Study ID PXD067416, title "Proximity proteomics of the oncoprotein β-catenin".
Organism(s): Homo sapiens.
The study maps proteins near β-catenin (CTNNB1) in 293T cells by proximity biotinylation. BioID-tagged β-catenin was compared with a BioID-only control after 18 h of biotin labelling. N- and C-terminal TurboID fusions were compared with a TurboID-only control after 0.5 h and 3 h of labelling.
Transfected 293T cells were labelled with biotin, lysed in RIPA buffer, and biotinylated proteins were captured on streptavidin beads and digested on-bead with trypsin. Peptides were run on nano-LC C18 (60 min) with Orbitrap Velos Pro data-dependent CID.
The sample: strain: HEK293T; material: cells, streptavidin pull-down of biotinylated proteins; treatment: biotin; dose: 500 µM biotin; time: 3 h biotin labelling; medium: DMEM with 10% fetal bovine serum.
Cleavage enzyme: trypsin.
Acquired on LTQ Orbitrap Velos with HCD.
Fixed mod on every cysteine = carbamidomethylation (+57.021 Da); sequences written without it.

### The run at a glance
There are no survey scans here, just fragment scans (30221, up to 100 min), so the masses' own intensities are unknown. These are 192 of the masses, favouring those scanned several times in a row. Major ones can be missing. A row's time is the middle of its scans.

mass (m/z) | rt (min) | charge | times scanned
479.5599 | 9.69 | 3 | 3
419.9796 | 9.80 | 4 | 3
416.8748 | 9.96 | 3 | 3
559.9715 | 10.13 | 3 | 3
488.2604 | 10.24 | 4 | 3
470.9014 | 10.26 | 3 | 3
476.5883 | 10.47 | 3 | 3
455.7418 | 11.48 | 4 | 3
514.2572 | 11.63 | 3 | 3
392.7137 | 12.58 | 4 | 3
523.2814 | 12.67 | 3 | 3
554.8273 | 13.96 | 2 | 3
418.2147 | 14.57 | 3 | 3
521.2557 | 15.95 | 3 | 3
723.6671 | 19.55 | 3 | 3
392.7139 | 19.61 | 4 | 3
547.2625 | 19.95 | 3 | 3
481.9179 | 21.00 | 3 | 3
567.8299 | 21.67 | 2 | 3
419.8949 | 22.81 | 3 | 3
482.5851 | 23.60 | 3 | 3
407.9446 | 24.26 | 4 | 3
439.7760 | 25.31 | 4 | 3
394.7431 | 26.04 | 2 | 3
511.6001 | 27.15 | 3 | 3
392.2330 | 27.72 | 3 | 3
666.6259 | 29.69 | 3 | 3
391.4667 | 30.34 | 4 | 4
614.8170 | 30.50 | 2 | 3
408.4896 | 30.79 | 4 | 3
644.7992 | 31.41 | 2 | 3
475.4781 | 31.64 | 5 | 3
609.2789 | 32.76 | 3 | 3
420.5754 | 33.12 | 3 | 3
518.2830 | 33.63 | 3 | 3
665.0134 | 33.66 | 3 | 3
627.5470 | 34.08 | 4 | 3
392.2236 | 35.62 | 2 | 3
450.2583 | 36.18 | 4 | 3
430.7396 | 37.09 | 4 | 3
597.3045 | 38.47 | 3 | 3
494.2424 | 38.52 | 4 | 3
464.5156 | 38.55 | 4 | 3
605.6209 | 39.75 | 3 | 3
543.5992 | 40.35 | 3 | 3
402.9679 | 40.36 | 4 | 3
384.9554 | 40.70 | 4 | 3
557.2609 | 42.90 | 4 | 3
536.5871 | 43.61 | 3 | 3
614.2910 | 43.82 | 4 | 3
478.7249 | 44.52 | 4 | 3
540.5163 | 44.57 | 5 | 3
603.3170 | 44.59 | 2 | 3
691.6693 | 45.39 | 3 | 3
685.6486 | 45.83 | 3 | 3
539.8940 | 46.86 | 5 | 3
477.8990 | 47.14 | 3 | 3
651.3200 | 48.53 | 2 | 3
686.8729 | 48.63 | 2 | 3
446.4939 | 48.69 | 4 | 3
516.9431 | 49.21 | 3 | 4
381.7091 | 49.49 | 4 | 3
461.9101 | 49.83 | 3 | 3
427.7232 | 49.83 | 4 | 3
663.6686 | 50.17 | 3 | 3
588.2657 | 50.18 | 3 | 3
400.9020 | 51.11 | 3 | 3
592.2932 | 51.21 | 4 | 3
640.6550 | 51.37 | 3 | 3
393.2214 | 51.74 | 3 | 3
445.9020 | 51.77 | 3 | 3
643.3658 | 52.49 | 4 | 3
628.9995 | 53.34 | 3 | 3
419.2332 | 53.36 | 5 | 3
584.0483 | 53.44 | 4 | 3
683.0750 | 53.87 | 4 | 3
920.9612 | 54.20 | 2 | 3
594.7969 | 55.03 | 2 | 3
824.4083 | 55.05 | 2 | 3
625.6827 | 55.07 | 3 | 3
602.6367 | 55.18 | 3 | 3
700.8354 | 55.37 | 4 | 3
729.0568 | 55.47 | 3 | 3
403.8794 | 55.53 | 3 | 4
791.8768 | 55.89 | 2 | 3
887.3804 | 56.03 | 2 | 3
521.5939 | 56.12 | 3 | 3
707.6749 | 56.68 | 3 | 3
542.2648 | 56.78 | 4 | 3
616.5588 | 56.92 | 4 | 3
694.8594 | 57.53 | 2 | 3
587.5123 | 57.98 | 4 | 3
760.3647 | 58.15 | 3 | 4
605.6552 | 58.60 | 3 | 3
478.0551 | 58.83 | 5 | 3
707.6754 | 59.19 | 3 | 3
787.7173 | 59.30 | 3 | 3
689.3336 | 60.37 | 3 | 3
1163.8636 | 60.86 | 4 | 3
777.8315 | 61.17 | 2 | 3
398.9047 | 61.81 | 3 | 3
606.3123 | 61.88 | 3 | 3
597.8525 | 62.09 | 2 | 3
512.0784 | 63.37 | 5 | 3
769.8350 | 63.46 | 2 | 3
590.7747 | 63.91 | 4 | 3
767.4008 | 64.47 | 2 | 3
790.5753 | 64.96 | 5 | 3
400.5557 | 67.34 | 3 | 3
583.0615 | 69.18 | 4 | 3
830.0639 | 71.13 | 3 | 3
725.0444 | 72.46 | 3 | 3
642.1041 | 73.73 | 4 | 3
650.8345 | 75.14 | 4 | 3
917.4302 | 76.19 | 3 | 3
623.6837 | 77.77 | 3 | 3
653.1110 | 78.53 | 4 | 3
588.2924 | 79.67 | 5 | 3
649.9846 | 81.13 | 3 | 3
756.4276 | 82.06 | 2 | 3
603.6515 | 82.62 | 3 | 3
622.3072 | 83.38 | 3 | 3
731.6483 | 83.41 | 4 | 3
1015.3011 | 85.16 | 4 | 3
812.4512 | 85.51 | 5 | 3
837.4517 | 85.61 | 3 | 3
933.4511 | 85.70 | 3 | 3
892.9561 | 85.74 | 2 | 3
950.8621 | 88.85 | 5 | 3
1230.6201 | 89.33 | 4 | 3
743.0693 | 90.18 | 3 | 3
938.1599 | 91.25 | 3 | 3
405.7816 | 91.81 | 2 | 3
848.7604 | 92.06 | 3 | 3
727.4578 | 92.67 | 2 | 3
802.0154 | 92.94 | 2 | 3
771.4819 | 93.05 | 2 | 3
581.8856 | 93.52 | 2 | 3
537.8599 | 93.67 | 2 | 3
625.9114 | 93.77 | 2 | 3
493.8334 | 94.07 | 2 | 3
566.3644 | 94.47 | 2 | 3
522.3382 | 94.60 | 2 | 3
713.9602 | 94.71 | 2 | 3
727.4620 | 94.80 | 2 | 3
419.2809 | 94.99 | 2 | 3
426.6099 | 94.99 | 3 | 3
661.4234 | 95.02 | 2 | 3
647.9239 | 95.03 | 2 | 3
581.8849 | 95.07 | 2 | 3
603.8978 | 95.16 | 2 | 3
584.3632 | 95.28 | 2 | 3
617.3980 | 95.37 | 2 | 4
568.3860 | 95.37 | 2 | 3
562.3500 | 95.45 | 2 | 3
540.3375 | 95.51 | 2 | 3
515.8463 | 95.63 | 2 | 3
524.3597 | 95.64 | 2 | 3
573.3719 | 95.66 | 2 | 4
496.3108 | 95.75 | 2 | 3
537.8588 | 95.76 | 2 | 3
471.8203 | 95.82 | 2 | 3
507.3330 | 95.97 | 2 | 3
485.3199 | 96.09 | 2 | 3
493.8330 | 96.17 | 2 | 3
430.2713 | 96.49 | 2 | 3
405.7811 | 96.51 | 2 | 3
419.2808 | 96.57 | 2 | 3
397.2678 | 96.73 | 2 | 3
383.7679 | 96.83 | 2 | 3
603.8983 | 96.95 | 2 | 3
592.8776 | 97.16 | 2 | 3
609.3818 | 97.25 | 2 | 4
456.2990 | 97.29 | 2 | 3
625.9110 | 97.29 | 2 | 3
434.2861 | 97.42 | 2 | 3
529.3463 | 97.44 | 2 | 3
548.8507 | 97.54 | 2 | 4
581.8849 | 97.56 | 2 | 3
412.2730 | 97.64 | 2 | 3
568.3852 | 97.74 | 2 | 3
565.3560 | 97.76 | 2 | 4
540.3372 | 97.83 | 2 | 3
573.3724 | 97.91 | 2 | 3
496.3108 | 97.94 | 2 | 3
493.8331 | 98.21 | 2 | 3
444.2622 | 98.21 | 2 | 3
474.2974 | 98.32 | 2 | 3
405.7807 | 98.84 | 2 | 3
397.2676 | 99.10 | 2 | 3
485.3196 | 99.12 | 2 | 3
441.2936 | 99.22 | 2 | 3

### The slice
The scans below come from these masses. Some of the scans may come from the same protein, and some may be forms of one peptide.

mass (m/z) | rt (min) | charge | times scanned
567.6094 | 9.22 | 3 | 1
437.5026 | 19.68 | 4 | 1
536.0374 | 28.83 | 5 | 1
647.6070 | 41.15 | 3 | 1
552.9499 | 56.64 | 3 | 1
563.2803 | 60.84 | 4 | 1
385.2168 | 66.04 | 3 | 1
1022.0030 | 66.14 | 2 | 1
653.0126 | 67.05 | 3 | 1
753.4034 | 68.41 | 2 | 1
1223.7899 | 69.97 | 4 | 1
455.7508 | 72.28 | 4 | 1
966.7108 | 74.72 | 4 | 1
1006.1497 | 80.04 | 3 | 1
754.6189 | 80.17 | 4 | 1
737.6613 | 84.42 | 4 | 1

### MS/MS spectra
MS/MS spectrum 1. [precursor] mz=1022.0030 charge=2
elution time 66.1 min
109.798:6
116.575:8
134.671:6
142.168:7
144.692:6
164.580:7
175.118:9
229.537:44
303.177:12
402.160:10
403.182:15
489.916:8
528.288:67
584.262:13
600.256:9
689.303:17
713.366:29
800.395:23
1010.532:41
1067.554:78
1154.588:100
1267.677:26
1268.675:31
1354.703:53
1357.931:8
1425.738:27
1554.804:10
Best match: SSIDSQASLSGPLSGGAPGAGAR
ID confidence: confident
Not ruled out: -
Source protein: Coiled-coil domain-containing protein 85C (CCDC85C, A6NKD9)
Annotated peaks:
109.798:6 ?
116.575:8 ?
134.671:6 ?
142.168:7 ?
144.692:6 ?
164.580:7 ?
175.118:9 y1+
229.537:44 ?
303.177:12 y3+
402.160:10 int DSQA
403.182:15 b4+
489.916:8 ?
528.288:67 y6+
584.262:13 ?
600.256:9 b6-H2O+
689.303:17 b7+
713.366:29 y9+
800.395:23 y10+
1010.532:41 y12+
1067.554:78 y13+
1154.588:100 y14+
1267.677:26 y15+
1268.675:31 y15+ iso1
1354.703:53 y16+
1357.931:8 ?
1425.738:27 y17+
1554.804:10 ?

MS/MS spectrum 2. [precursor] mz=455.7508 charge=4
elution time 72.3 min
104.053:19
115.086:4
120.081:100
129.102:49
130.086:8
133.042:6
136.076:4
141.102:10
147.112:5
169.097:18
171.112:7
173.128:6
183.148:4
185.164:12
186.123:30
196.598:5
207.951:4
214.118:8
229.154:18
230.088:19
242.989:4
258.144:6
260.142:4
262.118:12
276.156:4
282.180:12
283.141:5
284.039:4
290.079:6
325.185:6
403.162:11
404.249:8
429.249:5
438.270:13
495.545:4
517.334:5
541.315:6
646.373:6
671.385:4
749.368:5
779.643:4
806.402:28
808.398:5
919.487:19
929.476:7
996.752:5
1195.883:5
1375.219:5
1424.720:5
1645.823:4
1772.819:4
Best match: MKPALFNVLCEIKEK
ID confidence: confident
Not ruled out: -
Source protein: Pre-B-cell leukemia transcription factor 1 (PBX1, P40424)
Annotated peaks:
104.053:19 immonium M
115.086:4 ?
120.081:100 immonium F
129.102:49 y1-H2O+
130.086:8 y1-NH3+
133.042:6 immonium C(cam)
136.076:4 ?
141.102:10 ?
147.112:5 y1+
169.097:18 ?
171.112:7 ?
173.128:6 ?
183.148:4 ?
185.164:12 ?
186.123:30 ?
196.598:5 ?
207.951:4 ?
214.118:8 ?
229.154:18 ?
230.088:19 ?
242.989:4 ?
258.144:6 y2-H2O+
260.142:4 b2+
262.118:12 ?
276.156:4 y2+
282.180:12 int PAL
283.141:5 ?
284.039:4 ?
290.079:6 ?
325.185:6 ?
403.162:11 int LCE
404.249:8 y3+
429.249:5 int PALF
438.270:13 ?
495.545:4 ?
517.334:5 y4+
541.315:6 b5+
646.373:6 y5+
671.385:4 ?
749.368:5 ?
779.643:4 ?
806.402:28 y6+
808.398:5 ?
919.487:19 y7+
929.476:7 ?
996.752:5 ?
1195.883:5 ?
1375.219:5 ?
1424.720:5 ?
1645.823:4 ?
1772.819:4 ?

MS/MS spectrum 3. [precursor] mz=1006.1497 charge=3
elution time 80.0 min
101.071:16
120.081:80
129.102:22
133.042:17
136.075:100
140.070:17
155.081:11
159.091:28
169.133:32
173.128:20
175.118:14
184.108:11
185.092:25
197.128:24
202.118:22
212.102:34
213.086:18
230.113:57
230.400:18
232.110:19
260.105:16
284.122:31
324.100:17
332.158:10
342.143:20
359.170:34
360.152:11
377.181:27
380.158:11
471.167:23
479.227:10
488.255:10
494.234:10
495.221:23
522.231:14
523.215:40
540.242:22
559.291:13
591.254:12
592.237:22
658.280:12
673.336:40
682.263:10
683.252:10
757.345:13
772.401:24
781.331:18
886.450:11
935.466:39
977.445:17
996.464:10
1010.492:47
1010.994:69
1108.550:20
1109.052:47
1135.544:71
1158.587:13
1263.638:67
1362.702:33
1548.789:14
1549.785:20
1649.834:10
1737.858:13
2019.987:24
Best match: QTFYCVPVPGESTWVKEAYVNANQAR via the M+2 peak
ID confidence: confident
Not ruled out: -
Source protein: Mini-chromosome maintenance complex-binding protein (MCMBP, Q9BTE3)
Annotated peaks:
101.071:16 a1+
120.081:80 immonium F
129.102:22 ?
133.042:17 immonium C(cam)
136.075:100 immonium Y
140.070:17 ?
155.081:11 int PG
159.091:28 immonium W
169.133:32 int VP-CO
173.128:20 ?
175.118:14 y1+
184.108:11 ?
185.092:25 ?
197.128:24 int VP
202.118:22 a2+
212.102:34 b2-H2O+
213.086:18 b2-NH3+
230.113:57 b2+
230.400:18 ?
232.110:19 int CV-CO
260.105:16 int CV
284.122:31 int PGE
324.100:17 int YC
332.158:10 ?
342.143:20 ?
359.170:34 b3-H2O+
360.152:11 b3-NH3+
377.181:27 b3+
380.158:11 ?
471.167:23 int FYC
479.227:10 ?
488.255:10 y4+
494.234:10 ?
495.221:23 ?
522.231:14 b4-H2O+
523.215:40 b4-NH3+
540.242:22 b4+
559.291:13 y5+
591.254:12 ?
592.237:22 ?
658.280:12 int PGESTW
673.336:40 y6+
682.263:10 b5-H2O+
683.252:10 b5-NH3+
757.345:13 ?
772.401:24 y7+
781.331:18 b6-H2O+
886.450:11 ?
935.466:39 y8+
977.445:17 b8-H2O+
996.464:10 b17-NH3++
1010.492:47 y18++
1010.994:69 y18++ iso1
1108.550:20 y20++
1109.052:47 y20++ iso1
1135.544:71 y10+
1158.587:13 ?
1263.638:67 y11+
1362.702:33 y12+
1548.789:14 y13+
1549.785:20 y13+ iso1
1649.834:10 y14+
1737.858:13 ?
2019.987:24 y18+

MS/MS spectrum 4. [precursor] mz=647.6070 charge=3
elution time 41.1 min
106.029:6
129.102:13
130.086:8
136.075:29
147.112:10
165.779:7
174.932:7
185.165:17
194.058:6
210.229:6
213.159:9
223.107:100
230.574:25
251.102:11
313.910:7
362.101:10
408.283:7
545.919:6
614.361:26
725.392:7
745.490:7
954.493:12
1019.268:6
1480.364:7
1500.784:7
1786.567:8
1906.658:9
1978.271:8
Best match: SYEDDDDMDLQPNKQK
ID confidence: possible
Not ruled out: -
Source protein: Mini-chromosome maintenance complex-binding protein (MCMBP, Q9BTE3), if the peptide is right
Annotated peaks:
106.029:6 ?
129.102:13 y1-H2O+
130.086:8 y1-NH3+
136.075:29 immonium Y
147.112:10 y1+
165.779:7 ?
174.932:7 ?
185.165:17 ?
194.058:6 ?
210.229:6 ?
213.159:9 ?
223.107:100 a2+
230.574:25 ?
251.102:11 b2+
313.910:7 ?
362.101:10 int DDM
408.283:7 ?
545.919:6 ?
614.361:26 y5+
725.392:7 y6-NH3+
745.490:7 ?
954.493:12 ?
1019.268:6 ?
1480.364:7 ?
1500.784:7 ?
1786.567:8 ?
1906.658:9 ?
1978.271:8 ?

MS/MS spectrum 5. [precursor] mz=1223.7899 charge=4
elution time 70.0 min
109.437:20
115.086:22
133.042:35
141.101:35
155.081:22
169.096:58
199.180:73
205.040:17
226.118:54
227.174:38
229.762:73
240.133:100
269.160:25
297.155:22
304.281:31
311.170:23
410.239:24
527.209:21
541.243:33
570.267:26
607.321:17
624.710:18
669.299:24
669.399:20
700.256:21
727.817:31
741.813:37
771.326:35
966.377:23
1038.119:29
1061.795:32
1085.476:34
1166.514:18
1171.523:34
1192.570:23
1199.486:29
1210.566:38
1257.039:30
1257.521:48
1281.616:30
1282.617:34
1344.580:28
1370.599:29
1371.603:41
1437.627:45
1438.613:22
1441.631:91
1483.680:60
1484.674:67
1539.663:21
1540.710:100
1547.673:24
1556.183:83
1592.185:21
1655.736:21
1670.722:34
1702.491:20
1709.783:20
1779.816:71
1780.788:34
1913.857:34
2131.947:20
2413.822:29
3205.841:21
Best match: DFTGDSDLQQQALHSGWKPHRDTHGVEAFQSGQNNYSCTQCGK
ID confidence: unlikely
Not ruled out: NYMYEDFHELFQRLDFDNDGMVEADDLRSLM[+15.9949]FCDFHDPK via the M+1 peak, unlikely; NYM[+15.9949]YEDFHELFQRLDFDNDGMVEADDLRSLMFCDFHDPK via the M+1 peak, unlikely; NYMYEDFHELFQRLDFDNDGM[+15.9949]VEADDLRSLMFCDFHDPK via the M+1 peak, unlikely
Annotated peaks (top candidate):
109.437:20 ?
115.086:22 ?
133.042:35 immonium C(cam)
141.101:35 ?
155.081:22 ?
169.096:58 ?
199.180:73 ?
205.040:17 ?
226.118:54 ?
227.174:38 ?
229.762:73 ?
240.133:100 ?
269.160:25 ?
297.155:22 ?
304.281:31 ?
311.170:23 ?
410.239:24 ?
527.209:21 ?
541.243:33 ?
570.267:26 ?
607.321:17 ?
624.710:18 ?
669.299:24 ?
669.399:20 ?
700.256:21 ?
727.817:31 ?
741.813:37 ?
771.326:35 ?
966.377:23 ?
1038.119:29 ?
1061.795:32 ?
1085.476:34 ?
1166.514:18 ?
1171.523:34 ?
1192.570:23 ?
1199.486:29 ?
1210.566:38 ?
1257.039:30 ?
1257.521:48 ?
1281.616:30 ?
1282.617:34 ?
1344.580:28 ?
1370.599:29 ?
1371.603:41 ?
1437.627:45 ?
1438.613:22 ?
1441.631:91 ?
1483.680:60 ?
1484.674:67 ?
1539.663:21 b14-NH3+
1540.710:100 ?
1547.673:24 ?
1556.183:83 ?
1592.185:21 ?
1655.736:21 ?
1670.722:34 ?
1702.491:20 ?
1709.783:20 ?
1779.816:71 ?
1780.788:34 ?
1913.857:34 ?
2131.947:20 ?
2413.822:29 ?
3205.841:21 ?

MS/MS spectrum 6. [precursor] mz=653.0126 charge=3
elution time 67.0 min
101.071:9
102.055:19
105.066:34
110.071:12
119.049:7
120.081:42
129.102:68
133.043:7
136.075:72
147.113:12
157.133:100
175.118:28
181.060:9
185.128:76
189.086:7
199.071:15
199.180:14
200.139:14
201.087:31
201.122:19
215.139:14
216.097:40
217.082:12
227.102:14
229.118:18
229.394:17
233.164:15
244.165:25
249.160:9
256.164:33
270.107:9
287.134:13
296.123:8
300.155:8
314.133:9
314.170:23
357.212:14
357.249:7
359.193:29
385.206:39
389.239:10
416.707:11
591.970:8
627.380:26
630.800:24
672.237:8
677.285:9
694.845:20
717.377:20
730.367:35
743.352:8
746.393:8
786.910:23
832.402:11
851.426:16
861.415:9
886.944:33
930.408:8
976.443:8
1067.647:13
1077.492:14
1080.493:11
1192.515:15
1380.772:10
Best match: ALAEIAKAELDDTPMRGR
ID confidence: confident
Not ruled out: -
Source protein: Splicing factor, proline- and glutamine-rich (SFPQ, P23246)
Annotated peaks:
101.071:9 ?
102.055:19 immonium E
105.066:34 ?
110.071:12 ?
119.049:7 ?
120.081:42 ?
129.102:68 ?
133.043:7 ?
136.075:72 ?
147.113:12 ?
157.133:100 a2+
175.118:28 y1+
181.060:9 ?
185.128:76 b2+
189.086:7 ?
199.071:15 ?
199.180:14 ?
200.139:14 ?
201.087:31 ?
201.122:19 ?
215.139:14 ?
216.097:40 ?
217.082:12 ?
227.102:14 ?
229.118:18 ?
229.394:17 ?
233.164:15 ?
244.165:25 ?
249.160:9 ?
256.164:33 b3+
270.107:9 ?
287.134:13 ?
296.123:8 int DTP-H2O
300.155:8 y5-NH3++
314.133:9 int DTP
314.170:23 int LAE
357.212:14 a4+
357.249:7 ?
359.193:29 y6++
385.206:39 b4+
389.239:10 ?
416.707:11 y7++
591.970:8 ?
627.380:26 ?
630.800:24 y11++
672.237:8 ?
677.285:9 ?
694.845:20 y12++
717.377:20 y6+
730.367:35 y13++
743.352:8 ?
746.393:8 ?
786.910:23 y14++
832.402:11 y7+
851.426:16 y15++
861.415:9 ?
886.944:33 y16++
930.408:8 y8-NH3+
976.443:8 ?
1067.647:13 ?
1077.492:14 ?
1080.493:11 ?
1192.515:15 ?
1380.772:10 ?

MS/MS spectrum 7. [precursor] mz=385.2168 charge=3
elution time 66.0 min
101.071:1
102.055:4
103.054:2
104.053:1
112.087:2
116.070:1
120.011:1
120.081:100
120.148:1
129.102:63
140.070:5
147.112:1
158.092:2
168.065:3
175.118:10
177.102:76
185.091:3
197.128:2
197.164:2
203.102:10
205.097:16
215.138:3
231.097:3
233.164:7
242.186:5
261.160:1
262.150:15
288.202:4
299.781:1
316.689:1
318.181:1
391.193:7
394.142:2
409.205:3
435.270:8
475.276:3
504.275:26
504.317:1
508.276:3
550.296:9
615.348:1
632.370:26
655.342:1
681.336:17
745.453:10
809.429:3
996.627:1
Best match: GFGFIKLESR
ID confidence: confident
Not ruled out: -
Source protein: Splicing factor, proline- and glutamine-rich (SFPQ, P23246)
Annotated peaks:
101.071:1 ?
102.055:4 immonium E
103.054:2 ?
104.053:1 ?
112.087:2 immonium R-NH3
116.070:1 ?
120.011:1 ?
120.081:100 immonium F
120.148:1 ?
129.102:63 ?
140.070:5 ?
147.112:1 ?
158.092:2 y1-NH3+
168.065:3 ?
175.118:10 y1+
177.102:76 a2+
185.091:3 ?
197.128:2 ?
197.164:2 ?
203.102:10 ?
205.097:16 b2+
215.138:3 ?
231.097:3 ?
233.164:7 int FI-CO
242.186:5 int IK
261.160:1 int FI
262.150:15 y2+
288.202:4 ?
299.781:1 ?
316.689:1 y5++
318.181:1 int GFI
391.193:7 y3+
394.142:2 ?
409.205:3 ?
435.270:8 ?
475.276:3 y8++
504.275:26 y4+
504.317:1 ?
508.276:3 ?
550.296:9 ?
615.348:1 y5-NH3+
632.370:26 y5+
655.342:1 ?
681.336:17 ?
745.453:10 y6+
809.429:3 ?
996.627:1 ?

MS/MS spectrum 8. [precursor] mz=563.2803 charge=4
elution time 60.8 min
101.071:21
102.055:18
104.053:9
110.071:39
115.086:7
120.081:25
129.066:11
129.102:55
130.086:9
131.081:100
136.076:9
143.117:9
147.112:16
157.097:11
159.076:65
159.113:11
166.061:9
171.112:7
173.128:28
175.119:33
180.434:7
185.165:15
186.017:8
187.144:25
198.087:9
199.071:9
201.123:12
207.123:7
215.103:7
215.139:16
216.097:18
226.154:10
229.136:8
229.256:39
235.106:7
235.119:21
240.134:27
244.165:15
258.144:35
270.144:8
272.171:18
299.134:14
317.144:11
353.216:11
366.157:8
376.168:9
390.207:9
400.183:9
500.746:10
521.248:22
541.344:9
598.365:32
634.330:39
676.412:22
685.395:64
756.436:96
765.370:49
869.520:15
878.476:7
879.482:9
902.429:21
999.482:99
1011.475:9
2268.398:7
Best match: unassigned

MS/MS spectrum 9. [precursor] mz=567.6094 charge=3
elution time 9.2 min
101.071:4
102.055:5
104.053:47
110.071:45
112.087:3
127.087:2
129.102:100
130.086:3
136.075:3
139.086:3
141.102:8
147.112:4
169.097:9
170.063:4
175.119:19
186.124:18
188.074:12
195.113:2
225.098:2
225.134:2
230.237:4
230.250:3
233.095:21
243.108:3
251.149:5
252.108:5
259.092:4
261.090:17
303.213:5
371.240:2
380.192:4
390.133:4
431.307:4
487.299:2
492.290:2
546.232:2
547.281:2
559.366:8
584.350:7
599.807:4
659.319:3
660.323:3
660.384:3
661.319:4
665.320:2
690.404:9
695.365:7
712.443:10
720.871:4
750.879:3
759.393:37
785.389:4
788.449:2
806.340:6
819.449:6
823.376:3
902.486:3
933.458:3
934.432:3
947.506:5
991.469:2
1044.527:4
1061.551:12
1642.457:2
Best match: MEELHNQEMQKRK
ID confidence: confident
Not ruled out: -
Source protein: Splicing factor, proline- and glutamine-rich (SFPQ, P23246)
Annotated peaks:
101.071:4 immonium Q
102.055:5 immonium E
104.053:47 immonium M
110.071:45 immonium H
112.087:3 immonium R-NH3
127.087:2 ?
129.102:100 y1-H2O+
130.086:3 y1-NH3+
136.075:3 ?
139.086:3 ?
141.102:8 ?
147.112:4 y1+
169.097:9 ?
170.063:4 ?
175.119:19 ?
186.124:18 ?
188.074:12 ?
195.113:2 ?
225.098:2 ?
225.134:2 ?
230.237:4 ?
230.250:3 ?
233.095:21 a2+
243.108:3 ?
251.149:5 ?
252.108:5 ?
259.092:4 ?
261.090:17 b2+
303.213:5 y2+
371.240:2 ?
380.192:4 int ELH
390.133:4 b3+
431.307:4 y3+
487.299:2 ?
492.290:2 ?
546.232:2 ?
547.281:2 ?
559.366:8 y4+
584.350:7 ?
599.807:4 y9++
659.319:3 ?
660.323:3 ?
660.384:3 ?
661.319:4 ?
665.320:2 ?
690.404:9 y5+
695.365:7 ?
712.443:10 ?
720.871:4 y11++
750.879:3 ?
759.393:37 ?
785.389:4 y12++
788.449:2 ?
806.340:6 ?
819.449:6 y6+
823.376:3 ?
902.486:3 ?
933.458:3 ?
934.432:3 ?
947.506:5 y7+
991.469:2 ?
1044.527:4 y8-NH3+
1061.551:12 y8+
1642.457:2 ?

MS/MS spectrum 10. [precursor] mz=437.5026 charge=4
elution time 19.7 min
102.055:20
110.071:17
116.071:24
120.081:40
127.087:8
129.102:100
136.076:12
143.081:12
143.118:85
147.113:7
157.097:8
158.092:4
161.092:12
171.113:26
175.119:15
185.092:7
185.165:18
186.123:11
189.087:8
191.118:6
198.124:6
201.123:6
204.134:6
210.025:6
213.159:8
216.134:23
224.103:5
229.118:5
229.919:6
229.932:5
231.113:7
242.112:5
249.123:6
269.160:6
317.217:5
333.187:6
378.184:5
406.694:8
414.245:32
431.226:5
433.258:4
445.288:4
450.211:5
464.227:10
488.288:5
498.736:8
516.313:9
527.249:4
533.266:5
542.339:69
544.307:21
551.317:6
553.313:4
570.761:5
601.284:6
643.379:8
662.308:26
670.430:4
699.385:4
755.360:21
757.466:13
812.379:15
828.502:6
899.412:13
Best match: STGKGIVEFASKPAARK
ID confidence: confident
Not ruled out: -
Source protein: Splicing factor, proline- and glutamine-rich (SFPQ, P23246)
Annotated peaks:
102.055:20 immonium E
110.071:17 ?
116.071:24 ?
120.081:40 immonium F
127.087:8 ?
129.102:100 y1-H2O+
136.076:12 ?
143.081:12 ?
143.118:85 ?
147.113:7 y1+
157.097:8 ?
158.092:4 ?
161.092:12 a2+
171.113:26 ?
175.119:15 ?
185.092:7 ?
185.165:18 ?
186.123:11 ?
189.087:8 b2+
191.118:6 ?
198.124:6 ?
201.123:6 ?
204.134:6 ?
210.025:6 ?
213.159:8 ?
216.134:23 ?
224.103:5 ?
229.118:5 ?
229.919:6 ?
229.932:5 ?
231.113:7 ?
242.112:5 ?
249.123:6 ?
269.160:6 ?
317.217:5 ?
333.187:6 ?
378.184:5 ?
406.694:8 ?
414.245:32 ?
431.226:5 b5+
433.258:4 ?
445.288:4 y4+
450.211:5 ?
464.227:10 ?
488.288:5 y9++
498.736:8 ?
516.313:9 a6+
527.249:4 ?
533.266:5 ?
542.339:69 y5+
544.307:21 b6+
551.317:6 ?
553.313:4 ?
570.761:5 ?
601.284:6 ?
643.379:8 b7+
662.308:26 ?
670.430:4 y6+
699.385:4 ?
755.360:21 ?
757.466:13 y7+
812.379:15 ?
828.502:6 y8+
899.412:13 ?

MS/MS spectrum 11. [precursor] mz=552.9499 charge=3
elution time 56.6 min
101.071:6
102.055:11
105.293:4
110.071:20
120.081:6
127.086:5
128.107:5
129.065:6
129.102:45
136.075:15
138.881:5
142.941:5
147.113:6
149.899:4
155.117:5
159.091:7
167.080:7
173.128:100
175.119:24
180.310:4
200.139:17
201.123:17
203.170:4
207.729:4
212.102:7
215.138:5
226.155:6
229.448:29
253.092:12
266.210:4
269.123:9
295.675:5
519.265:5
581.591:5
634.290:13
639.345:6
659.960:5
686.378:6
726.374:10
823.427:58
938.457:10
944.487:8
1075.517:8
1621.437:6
Best match: SIPNGLHDPSSTYIR
ID confidence: confident
Not ruled out: -
Source protein: Coiled-coil domain-containing protein 85C (CCDC85C, A6NKD9)
Annotated peaks:
101.071:6 ?
102.055:11 ?
105.293:4 ?
110.071:20 immonium H
120.081:6 ?
127.086:5 ?
128.107:5 ?
129.065:6 ?
129.102:45 ?
136.075:15 immonium Y
138.881:5 ?
142.941:5 ?
147.113:6 ?
149.899:4 ?
155.117:5 ?
159.091:7 ?
167.080:7 ?
173.128:100 a2+
175.119:24 y1+
180.310:4 ?
200.139:17 ?
201.123:17 b2+
203.170:4 ?
207.729:4 ?
212.102:7 int PN
215.138:5 ?
226.155:6 ?
229.448:29 ?
253.092:12 int HD
266.210:4 ?
269.123:9 int PNG
295.675:5 ?
519.265:5 int PNGLH
581.591:5 ?
634.290:13 int PNGLHD
639.345:6 y5+
659.960:5 ?
686.378:6 ?
726.374:10 y6+
823.427:58 y7+
938.457:10 y8+
944.487:8 ?
1075.517:8 y9+
1621.437:6 ?

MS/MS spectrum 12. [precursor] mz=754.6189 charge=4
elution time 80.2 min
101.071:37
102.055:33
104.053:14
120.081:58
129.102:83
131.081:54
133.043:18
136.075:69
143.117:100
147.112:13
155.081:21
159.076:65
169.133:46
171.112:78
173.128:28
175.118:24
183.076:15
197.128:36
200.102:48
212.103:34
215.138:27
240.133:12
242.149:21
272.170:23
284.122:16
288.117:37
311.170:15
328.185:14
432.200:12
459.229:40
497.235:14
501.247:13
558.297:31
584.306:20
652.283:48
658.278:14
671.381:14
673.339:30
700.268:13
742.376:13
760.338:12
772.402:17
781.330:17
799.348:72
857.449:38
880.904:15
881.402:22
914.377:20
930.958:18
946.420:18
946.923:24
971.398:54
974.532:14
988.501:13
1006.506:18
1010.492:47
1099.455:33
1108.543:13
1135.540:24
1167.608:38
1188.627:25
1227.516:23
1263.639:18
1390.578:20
Best match: QTFYCVPVPGESTWVKEAYVNANQAR via the M+1 peak
ID confidence: probable
Not ruled out: -
Source protein: Mini-chromosome maintenance complex-binding protein (MCMBP, Q9BTE3)
Annotated peaks:
101.071:37 a1+
102.055:33 immonium E
104.053:14 ?
120.081:58 immonium F
129.102:83 ?
131.081:54 ?
133.043:18 immonium C(cam)
136.075:69 immonium Y
143.117:100 ?
147.112:13 ?
155.081:21 ?
159.076:65 ?
169.133:46 ?
171.112:78 ?
173.128:28 ?
175.118:24 y1+
183.076:15 ?
197.128:36 ?
200.102:48 ?
212.103:34 b2-H2O+
215.138:27 ?
240.133:12 ?
242.149:21 ?
272.170:23 ?
284.122:16 int PGE
288.117:37 ?
311.170:15 ?
328.185:14 ?
432.200:12 ?
459.229:40 ?
497.235:14 ?
501.247:13 ?
558.297:31 ?
584.306:20 ?
652.283:48 ?
658.278:14 int PGESTW
671.381:14 ?
673.339:30 y6+
700.268:13 b5+
742.376:13 ?
760.338:12 ?
772.402:17 y7+
781.330:17 b6-H2O+
799.348:72 b6+
857.449:38 ?
880.904:15 ?
881.402:22 ?
914.377:20 ?
930.958:18 ?
946.420:18 ?
946.923:24 ?
971.398:54 ?
974.532:14 ?
988.501:13 ?
1006.506:18 y9+
1010.492:47 y18++
1099.455:33 ?
1108.543:13 y20++
1135.540:24 y10+
1167.608:38 ?
1188.627:25 ?
1227.516:23 ?
1263.639:18 y11+
1390.578:20 ?

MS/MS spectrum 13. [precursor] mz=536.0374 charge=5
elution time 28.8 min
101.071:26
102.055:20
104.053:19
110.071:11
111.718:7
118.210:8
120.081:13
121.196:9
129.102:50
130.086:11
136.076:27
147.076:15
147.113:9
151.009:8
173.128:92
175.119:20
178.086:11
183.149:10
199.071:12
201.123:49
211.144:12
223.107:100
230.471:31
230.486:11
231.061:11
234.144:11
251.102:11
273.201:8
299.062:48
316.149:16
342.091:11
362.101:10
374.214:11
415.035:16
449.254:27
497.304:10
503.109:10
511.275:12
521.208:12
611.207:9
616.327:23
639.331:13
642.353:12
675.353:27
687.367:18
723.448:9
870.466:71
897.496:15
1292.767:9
Best match: SYEDDDDMDLQPNKQKDQHAGAR
ID confidence: probable
Not ruled out: -
Source protein: Mini-chromosome maintenance complex-binding protein (MCMBP, Q9BTE3)
Annotated peaks:
101.071:26 immonium Q
102.055:20 immonium E
104.053:19 immonium M
110.071:11 immonium H
111.718:7 ?
118.210:8 ?
120.081:13 ?
121.196:9 ?
129.102:50 ?
130.086:11 ?
136.076:27 immonium Y
147.076:15 ?
147.113:9 ?
151.009:8 ?
173.128:92 ?
175.119:20 y1+
178.086:11 ?
183.149:10 ?
199.071:12 ?
201.123:49 ?
211.144:12 ?
223.107:100 a2+
230.471:31 ?
230.486:11 ?
231.061:11 ?
234.144:11 ?
251.102:11 b2+
273.201:8 ?
299.062:48 ?
316.149:16 ?
342.091:11 ?
362.101:10 int DDM
374.214:11 y4+
415.035:16 ?
449.254:27 ?
497.304:10 ?
503.109:10 ?
511.275:12 y5+
521.208:12 ?
611.207:9 ?
616.327:23 ?
639.331:13 y6+
642.353:12 ?
675.353:27 y12++
687.367:18 ?
723.448:9 ?
870.466:71 ?
897.496:15 ?
1292.767:9 ?

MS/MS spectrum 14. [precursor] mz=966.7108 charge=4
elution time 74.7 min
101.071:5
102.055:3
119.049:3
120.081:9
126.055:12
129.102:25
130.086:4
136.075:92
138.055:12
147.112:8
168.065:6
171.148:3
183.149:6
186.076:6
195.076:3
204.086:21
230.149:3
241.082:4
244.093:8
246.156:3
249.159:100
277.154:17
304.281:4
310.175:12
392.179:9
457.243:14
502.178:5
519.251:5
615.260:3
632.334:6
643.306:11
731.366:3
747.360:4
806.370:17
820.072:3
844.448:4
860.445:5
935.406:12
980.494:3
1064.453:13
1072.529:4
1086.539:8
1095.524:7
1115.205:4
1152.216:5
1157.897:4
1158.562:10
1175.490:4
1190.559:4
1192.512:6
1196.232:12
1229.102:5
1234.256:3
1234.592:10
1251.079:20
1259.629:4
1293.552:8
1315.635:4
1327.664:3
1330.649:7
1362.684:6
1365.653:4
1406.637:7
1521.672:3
Best match: YIDQEELNKTKPIWTRNPDDITQEEYGEFYK via the M+1 peak
ID confidence: probable
Not ruled out: -
Source protein: Heat shock protein HSP 90-beta (HSP90AB1, P08238)
Annotated peaks:
101.071:5 immonium Q
102.055:3 immonium E
119.049:3 ?
120.081:9 immonium F
126.055:12 ?
129.102:25 y1-H2O+
130.086:4 y1-NH3+
136.075:92 immonium Y
138.055:12 ?
147.112:8 y1+
168.065:6 ?
171.148:3 ?
183.149:6 ?
186.076:6 ?
195.076:3 ?
204.086:21 ?
230.149:3 int KT
241.082:4 ?
244.093:8 int DQ
246.156:3 ?
249.159:100 a2+
277.154:17 b2+
304.281:4 ?
310.175:12 y2+
392.179:9 b3+
457.243:14 y3+
502.178:5 int DQEE
519.251:5 ?
615.260:3 ?
632.334:6 ?
643.306:11 y5+
731.366:3 ?
747.360:4 ?
806.370:17 y6+
820.072:3 ?
844.448:4 ?
860.445:5 ?
935.406:12 y7+
980.494:3 ?
1064.453:13 y8+
1072.529:4 ?
1086.539:8 ?
1095.524:7 ?
1115.205:4 y27+++
1152.216:5 ?
1157.897:4 y28+++
1158.562:10 ?
1175.490:4 y9-NH3+
1190.559:4 ?
1192.512:6 y9+
1196.232:12 y29+++
1229.102:5 b20++
1234.256:3 ?
1234.592:10 b10+
1251.079:20 y20++
1259.629:4 ?
1293.552:8 y10+
1315.635:4 ?
1327.664:3 b22-NH3++
1330.649:7 ?
1362.684:6 b11+
1365.653:4 y22++
1406.637:7 y11+
1521.672:3 y12+

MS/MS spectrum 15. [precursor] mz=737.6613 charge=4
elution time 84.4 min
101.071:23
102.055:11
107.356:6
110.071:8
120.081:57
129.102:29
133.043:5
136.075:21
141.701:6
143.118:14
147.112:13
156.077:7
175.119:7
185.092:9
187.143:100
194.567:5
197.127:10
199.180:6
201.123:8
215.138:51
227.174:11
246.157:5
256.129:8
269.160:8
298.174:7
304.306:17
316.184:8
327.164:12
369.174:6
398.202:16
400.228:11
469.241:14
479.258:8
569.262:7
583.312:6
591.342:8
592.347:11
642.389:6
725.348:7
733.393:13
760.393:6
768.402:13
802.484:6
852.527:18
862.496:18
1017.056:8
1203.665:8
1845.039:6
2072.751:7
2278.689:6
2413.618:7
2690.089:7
Best match: TLTLVDTGIGMTKADLINNLGTIAKSGTK via the M+1 peak
ID confidence: possible
Not ruled out: TLTIVDTGIGMTKADLINNLGTIAKSGTK via the M+1 peak, unlikely
Source protein: Heat shock protein HSP 90-beta (HSP90AB1, P08238) (or a close relative)
Annotated peaks (top candidate):
101.071:23 ?
102.055:11 ?
107.356:6 ?
110.071:8 ?
120.081:57 ?
129.102:29 y1-H2O+
133.043:5 ?
136.075:21 ?
141.701:6 ?
143.118:14 ?
147.112:13 y1+
156.077:7 ?
175.119:7 ?
185.092:9 ?
187.143:100 a2+
194.567:5 ?
197.127:10 b2-H2O+
199.180:6 ?
201.123:8 ?
215.138:51 b2+
227.174:11 ?
246.157:5 ?
256.129:8 ?
269.160:8 y8+++
298.174:7 b3-H2O+
304.306:17 ?
316.184:8 b3+
327.164:12 ?
369.174:6 ?
398.202:16 ?
400.228:11 ?
469.241:14 ?
479.258:8 ?
569.262:7 ?
583.312:6 ?
591.342:8 y6+
592.347:11 y6+ iso1
642.389:6 ?
725.348:7 ?
733.393:13 ?
760.393:6 ?
768.402:13 ?
802.484:6 ?
852.527:18 ?
862.496:18 y9+
1017.056:8 y20++
1203.665:8 y12+
1845.039:6 y18+
2072.751:7 ?
2278.689:6 ?
2413.618:7 ?
2690.089:7 ?

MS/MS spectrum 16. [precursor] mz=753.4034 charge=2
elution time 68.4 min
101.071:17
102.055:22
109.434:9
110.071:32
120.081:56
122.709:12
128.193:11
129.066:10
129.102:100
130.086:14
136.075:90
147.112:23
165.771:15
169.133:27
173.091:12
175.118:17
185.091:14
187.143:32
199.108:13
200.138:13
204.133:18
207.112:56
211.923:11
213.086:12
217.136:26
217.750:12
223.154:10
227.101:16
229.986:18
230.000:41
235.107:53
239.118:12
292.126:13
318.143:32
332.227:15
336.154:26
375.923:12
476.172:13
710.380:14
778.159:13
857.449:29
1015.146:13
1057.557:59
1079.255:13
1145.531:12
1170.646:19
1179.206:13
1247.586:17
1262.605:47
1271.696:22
Best match: YATLSLFNTYKGK
ID confidence: confident
Not ruled out: -
Source protein: Protein PRRC2C (PRRC2C, Q9Y520)
Annotated peaks:
101.071:17 ?
102.055:22 ?
109.434:9 ?
110.071:32 ?
120.081:56 immonium F
122.709:12 ?
128.193:11 ?
129.066:10 ?
129.102:100 y1-H2O+
130.086:14 y1-NH3+
136.075:90 immonium Y
147.112:23 y1+
165.771:15 ?
169.133:27 ?
173.091:12 int AT
175.118:17 ?
185.091:14 ?
187.143:32 ?
199.108:13 ?
200.138:13 ?
204.133:18 y2+
207.112:56 a2+
211.923:11 ?
213.086:12 ?
217.136:26 ?
217.750:12 ?
223.154:10 ?
227.101:16 ?
229.986:18 ?
230.000:41 ?
235.107:53 b2+
239.118:12 ?
292.126:13 ?
318.143:32 b3-H2O+
332.227:15 y3+
336.154:26 b3+
375.923:12 ?
476.172:13 ?
710.380:14 y6+
778.159:13 ?
857.449:29 y7+
1015.146:13 ?
1057.557:59 y9+
1079.255:13 ?
1145.531:12 ?
1170.646:19 y10+
1179.206:13 ?
1247.586:17 ?
1262.605:47 ?
1271.696:22 y11+

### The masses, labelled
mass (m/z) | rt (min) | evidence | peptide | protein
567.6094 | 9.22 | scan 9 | MEELHNQEMQKRK | SFPQ
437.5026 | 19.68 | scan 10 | STGKGIVEFASKPAARK | SFPQ
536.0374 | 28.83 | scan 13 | SYEDDDDMDLQPNKQKDQHAGAR | MCMBP
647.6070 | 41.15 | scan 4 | SYEDDDDMDLQPNKQK (uncertain) | MCMBP, if the peptide is right
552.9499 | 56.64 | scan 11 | SIPNGLHDPSSTYIR | CCDC85C
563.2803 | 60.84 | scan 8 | unknown | -
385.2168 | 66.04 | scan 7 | GFGFIKLESR | SFPQ
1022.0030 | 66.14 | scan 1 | SSIDSQASLSGPLSGGAPGAGAR | CCDC85C
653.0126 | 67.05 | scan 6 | ALAEIAKAELDDTPMRGR | SFPQ
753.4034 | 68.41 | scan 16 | YATLSLFNTYKGK | PRRC2C
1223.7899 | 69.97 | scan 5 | DFTGDSDLQQQALHSGWKPHRDTHGVEAFQSGQNNYSCTQCGK (only a guess) | -
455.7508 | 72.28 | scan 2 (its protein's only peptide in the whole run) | MKPALFNVLCEIKEK | PBX1 (rests on one peptide)
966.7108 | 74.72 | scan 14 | YIDQEELNKTKPIWTRNPDDITQEEYGEFYK via the M+1 peak | HSP90AB1
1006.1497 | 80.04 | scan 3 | QTFYCVPVPGESTWVKEAYVNANQAR via the M+2 peak | MCMBP
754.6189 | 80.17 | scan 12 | QTFYCVPVPGESTWVKEAYVNANQAR via the M+1 peak | MCMBP
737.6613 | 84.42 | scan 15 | TLTLVDTGIGMTKADLINNLGTIAKSGTK via the M+1 peak (I or L uncertain) | HSP90AB1 (or a close relative)

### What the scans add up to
- Scans 1 and 11: 2 peptides of Coiled-coil domain-containing protein 85C (CCDC85C, A6NKD9). These scans cover residues 178-200 and 258-272 of its 419 residues.
- Scans 3, 12 and 13: 2 peptides of Mini-chromosome maintenance complex-binding protein (MCMBP, Q9BTE3). These scans cover residues 127-152 and 167-189 of its 642 residues. Scan 4 may belong here too.
- Scans 6, 7, 9 and 10: 4 peptides of Splicing factor, proline- and glutamine-rich (SFPQ, P23246). These scans cover residues 333-360, 410-426 and 549-561 of its 707 residues.
- Scans 14 and 15: 2 peptides of Heat shock protein HSP 90-beta (HSP90AB1, P08238). These scans cover residues 83-111 and 276-306 of its 724 residues. 1 of the peptides could also come from a close relative.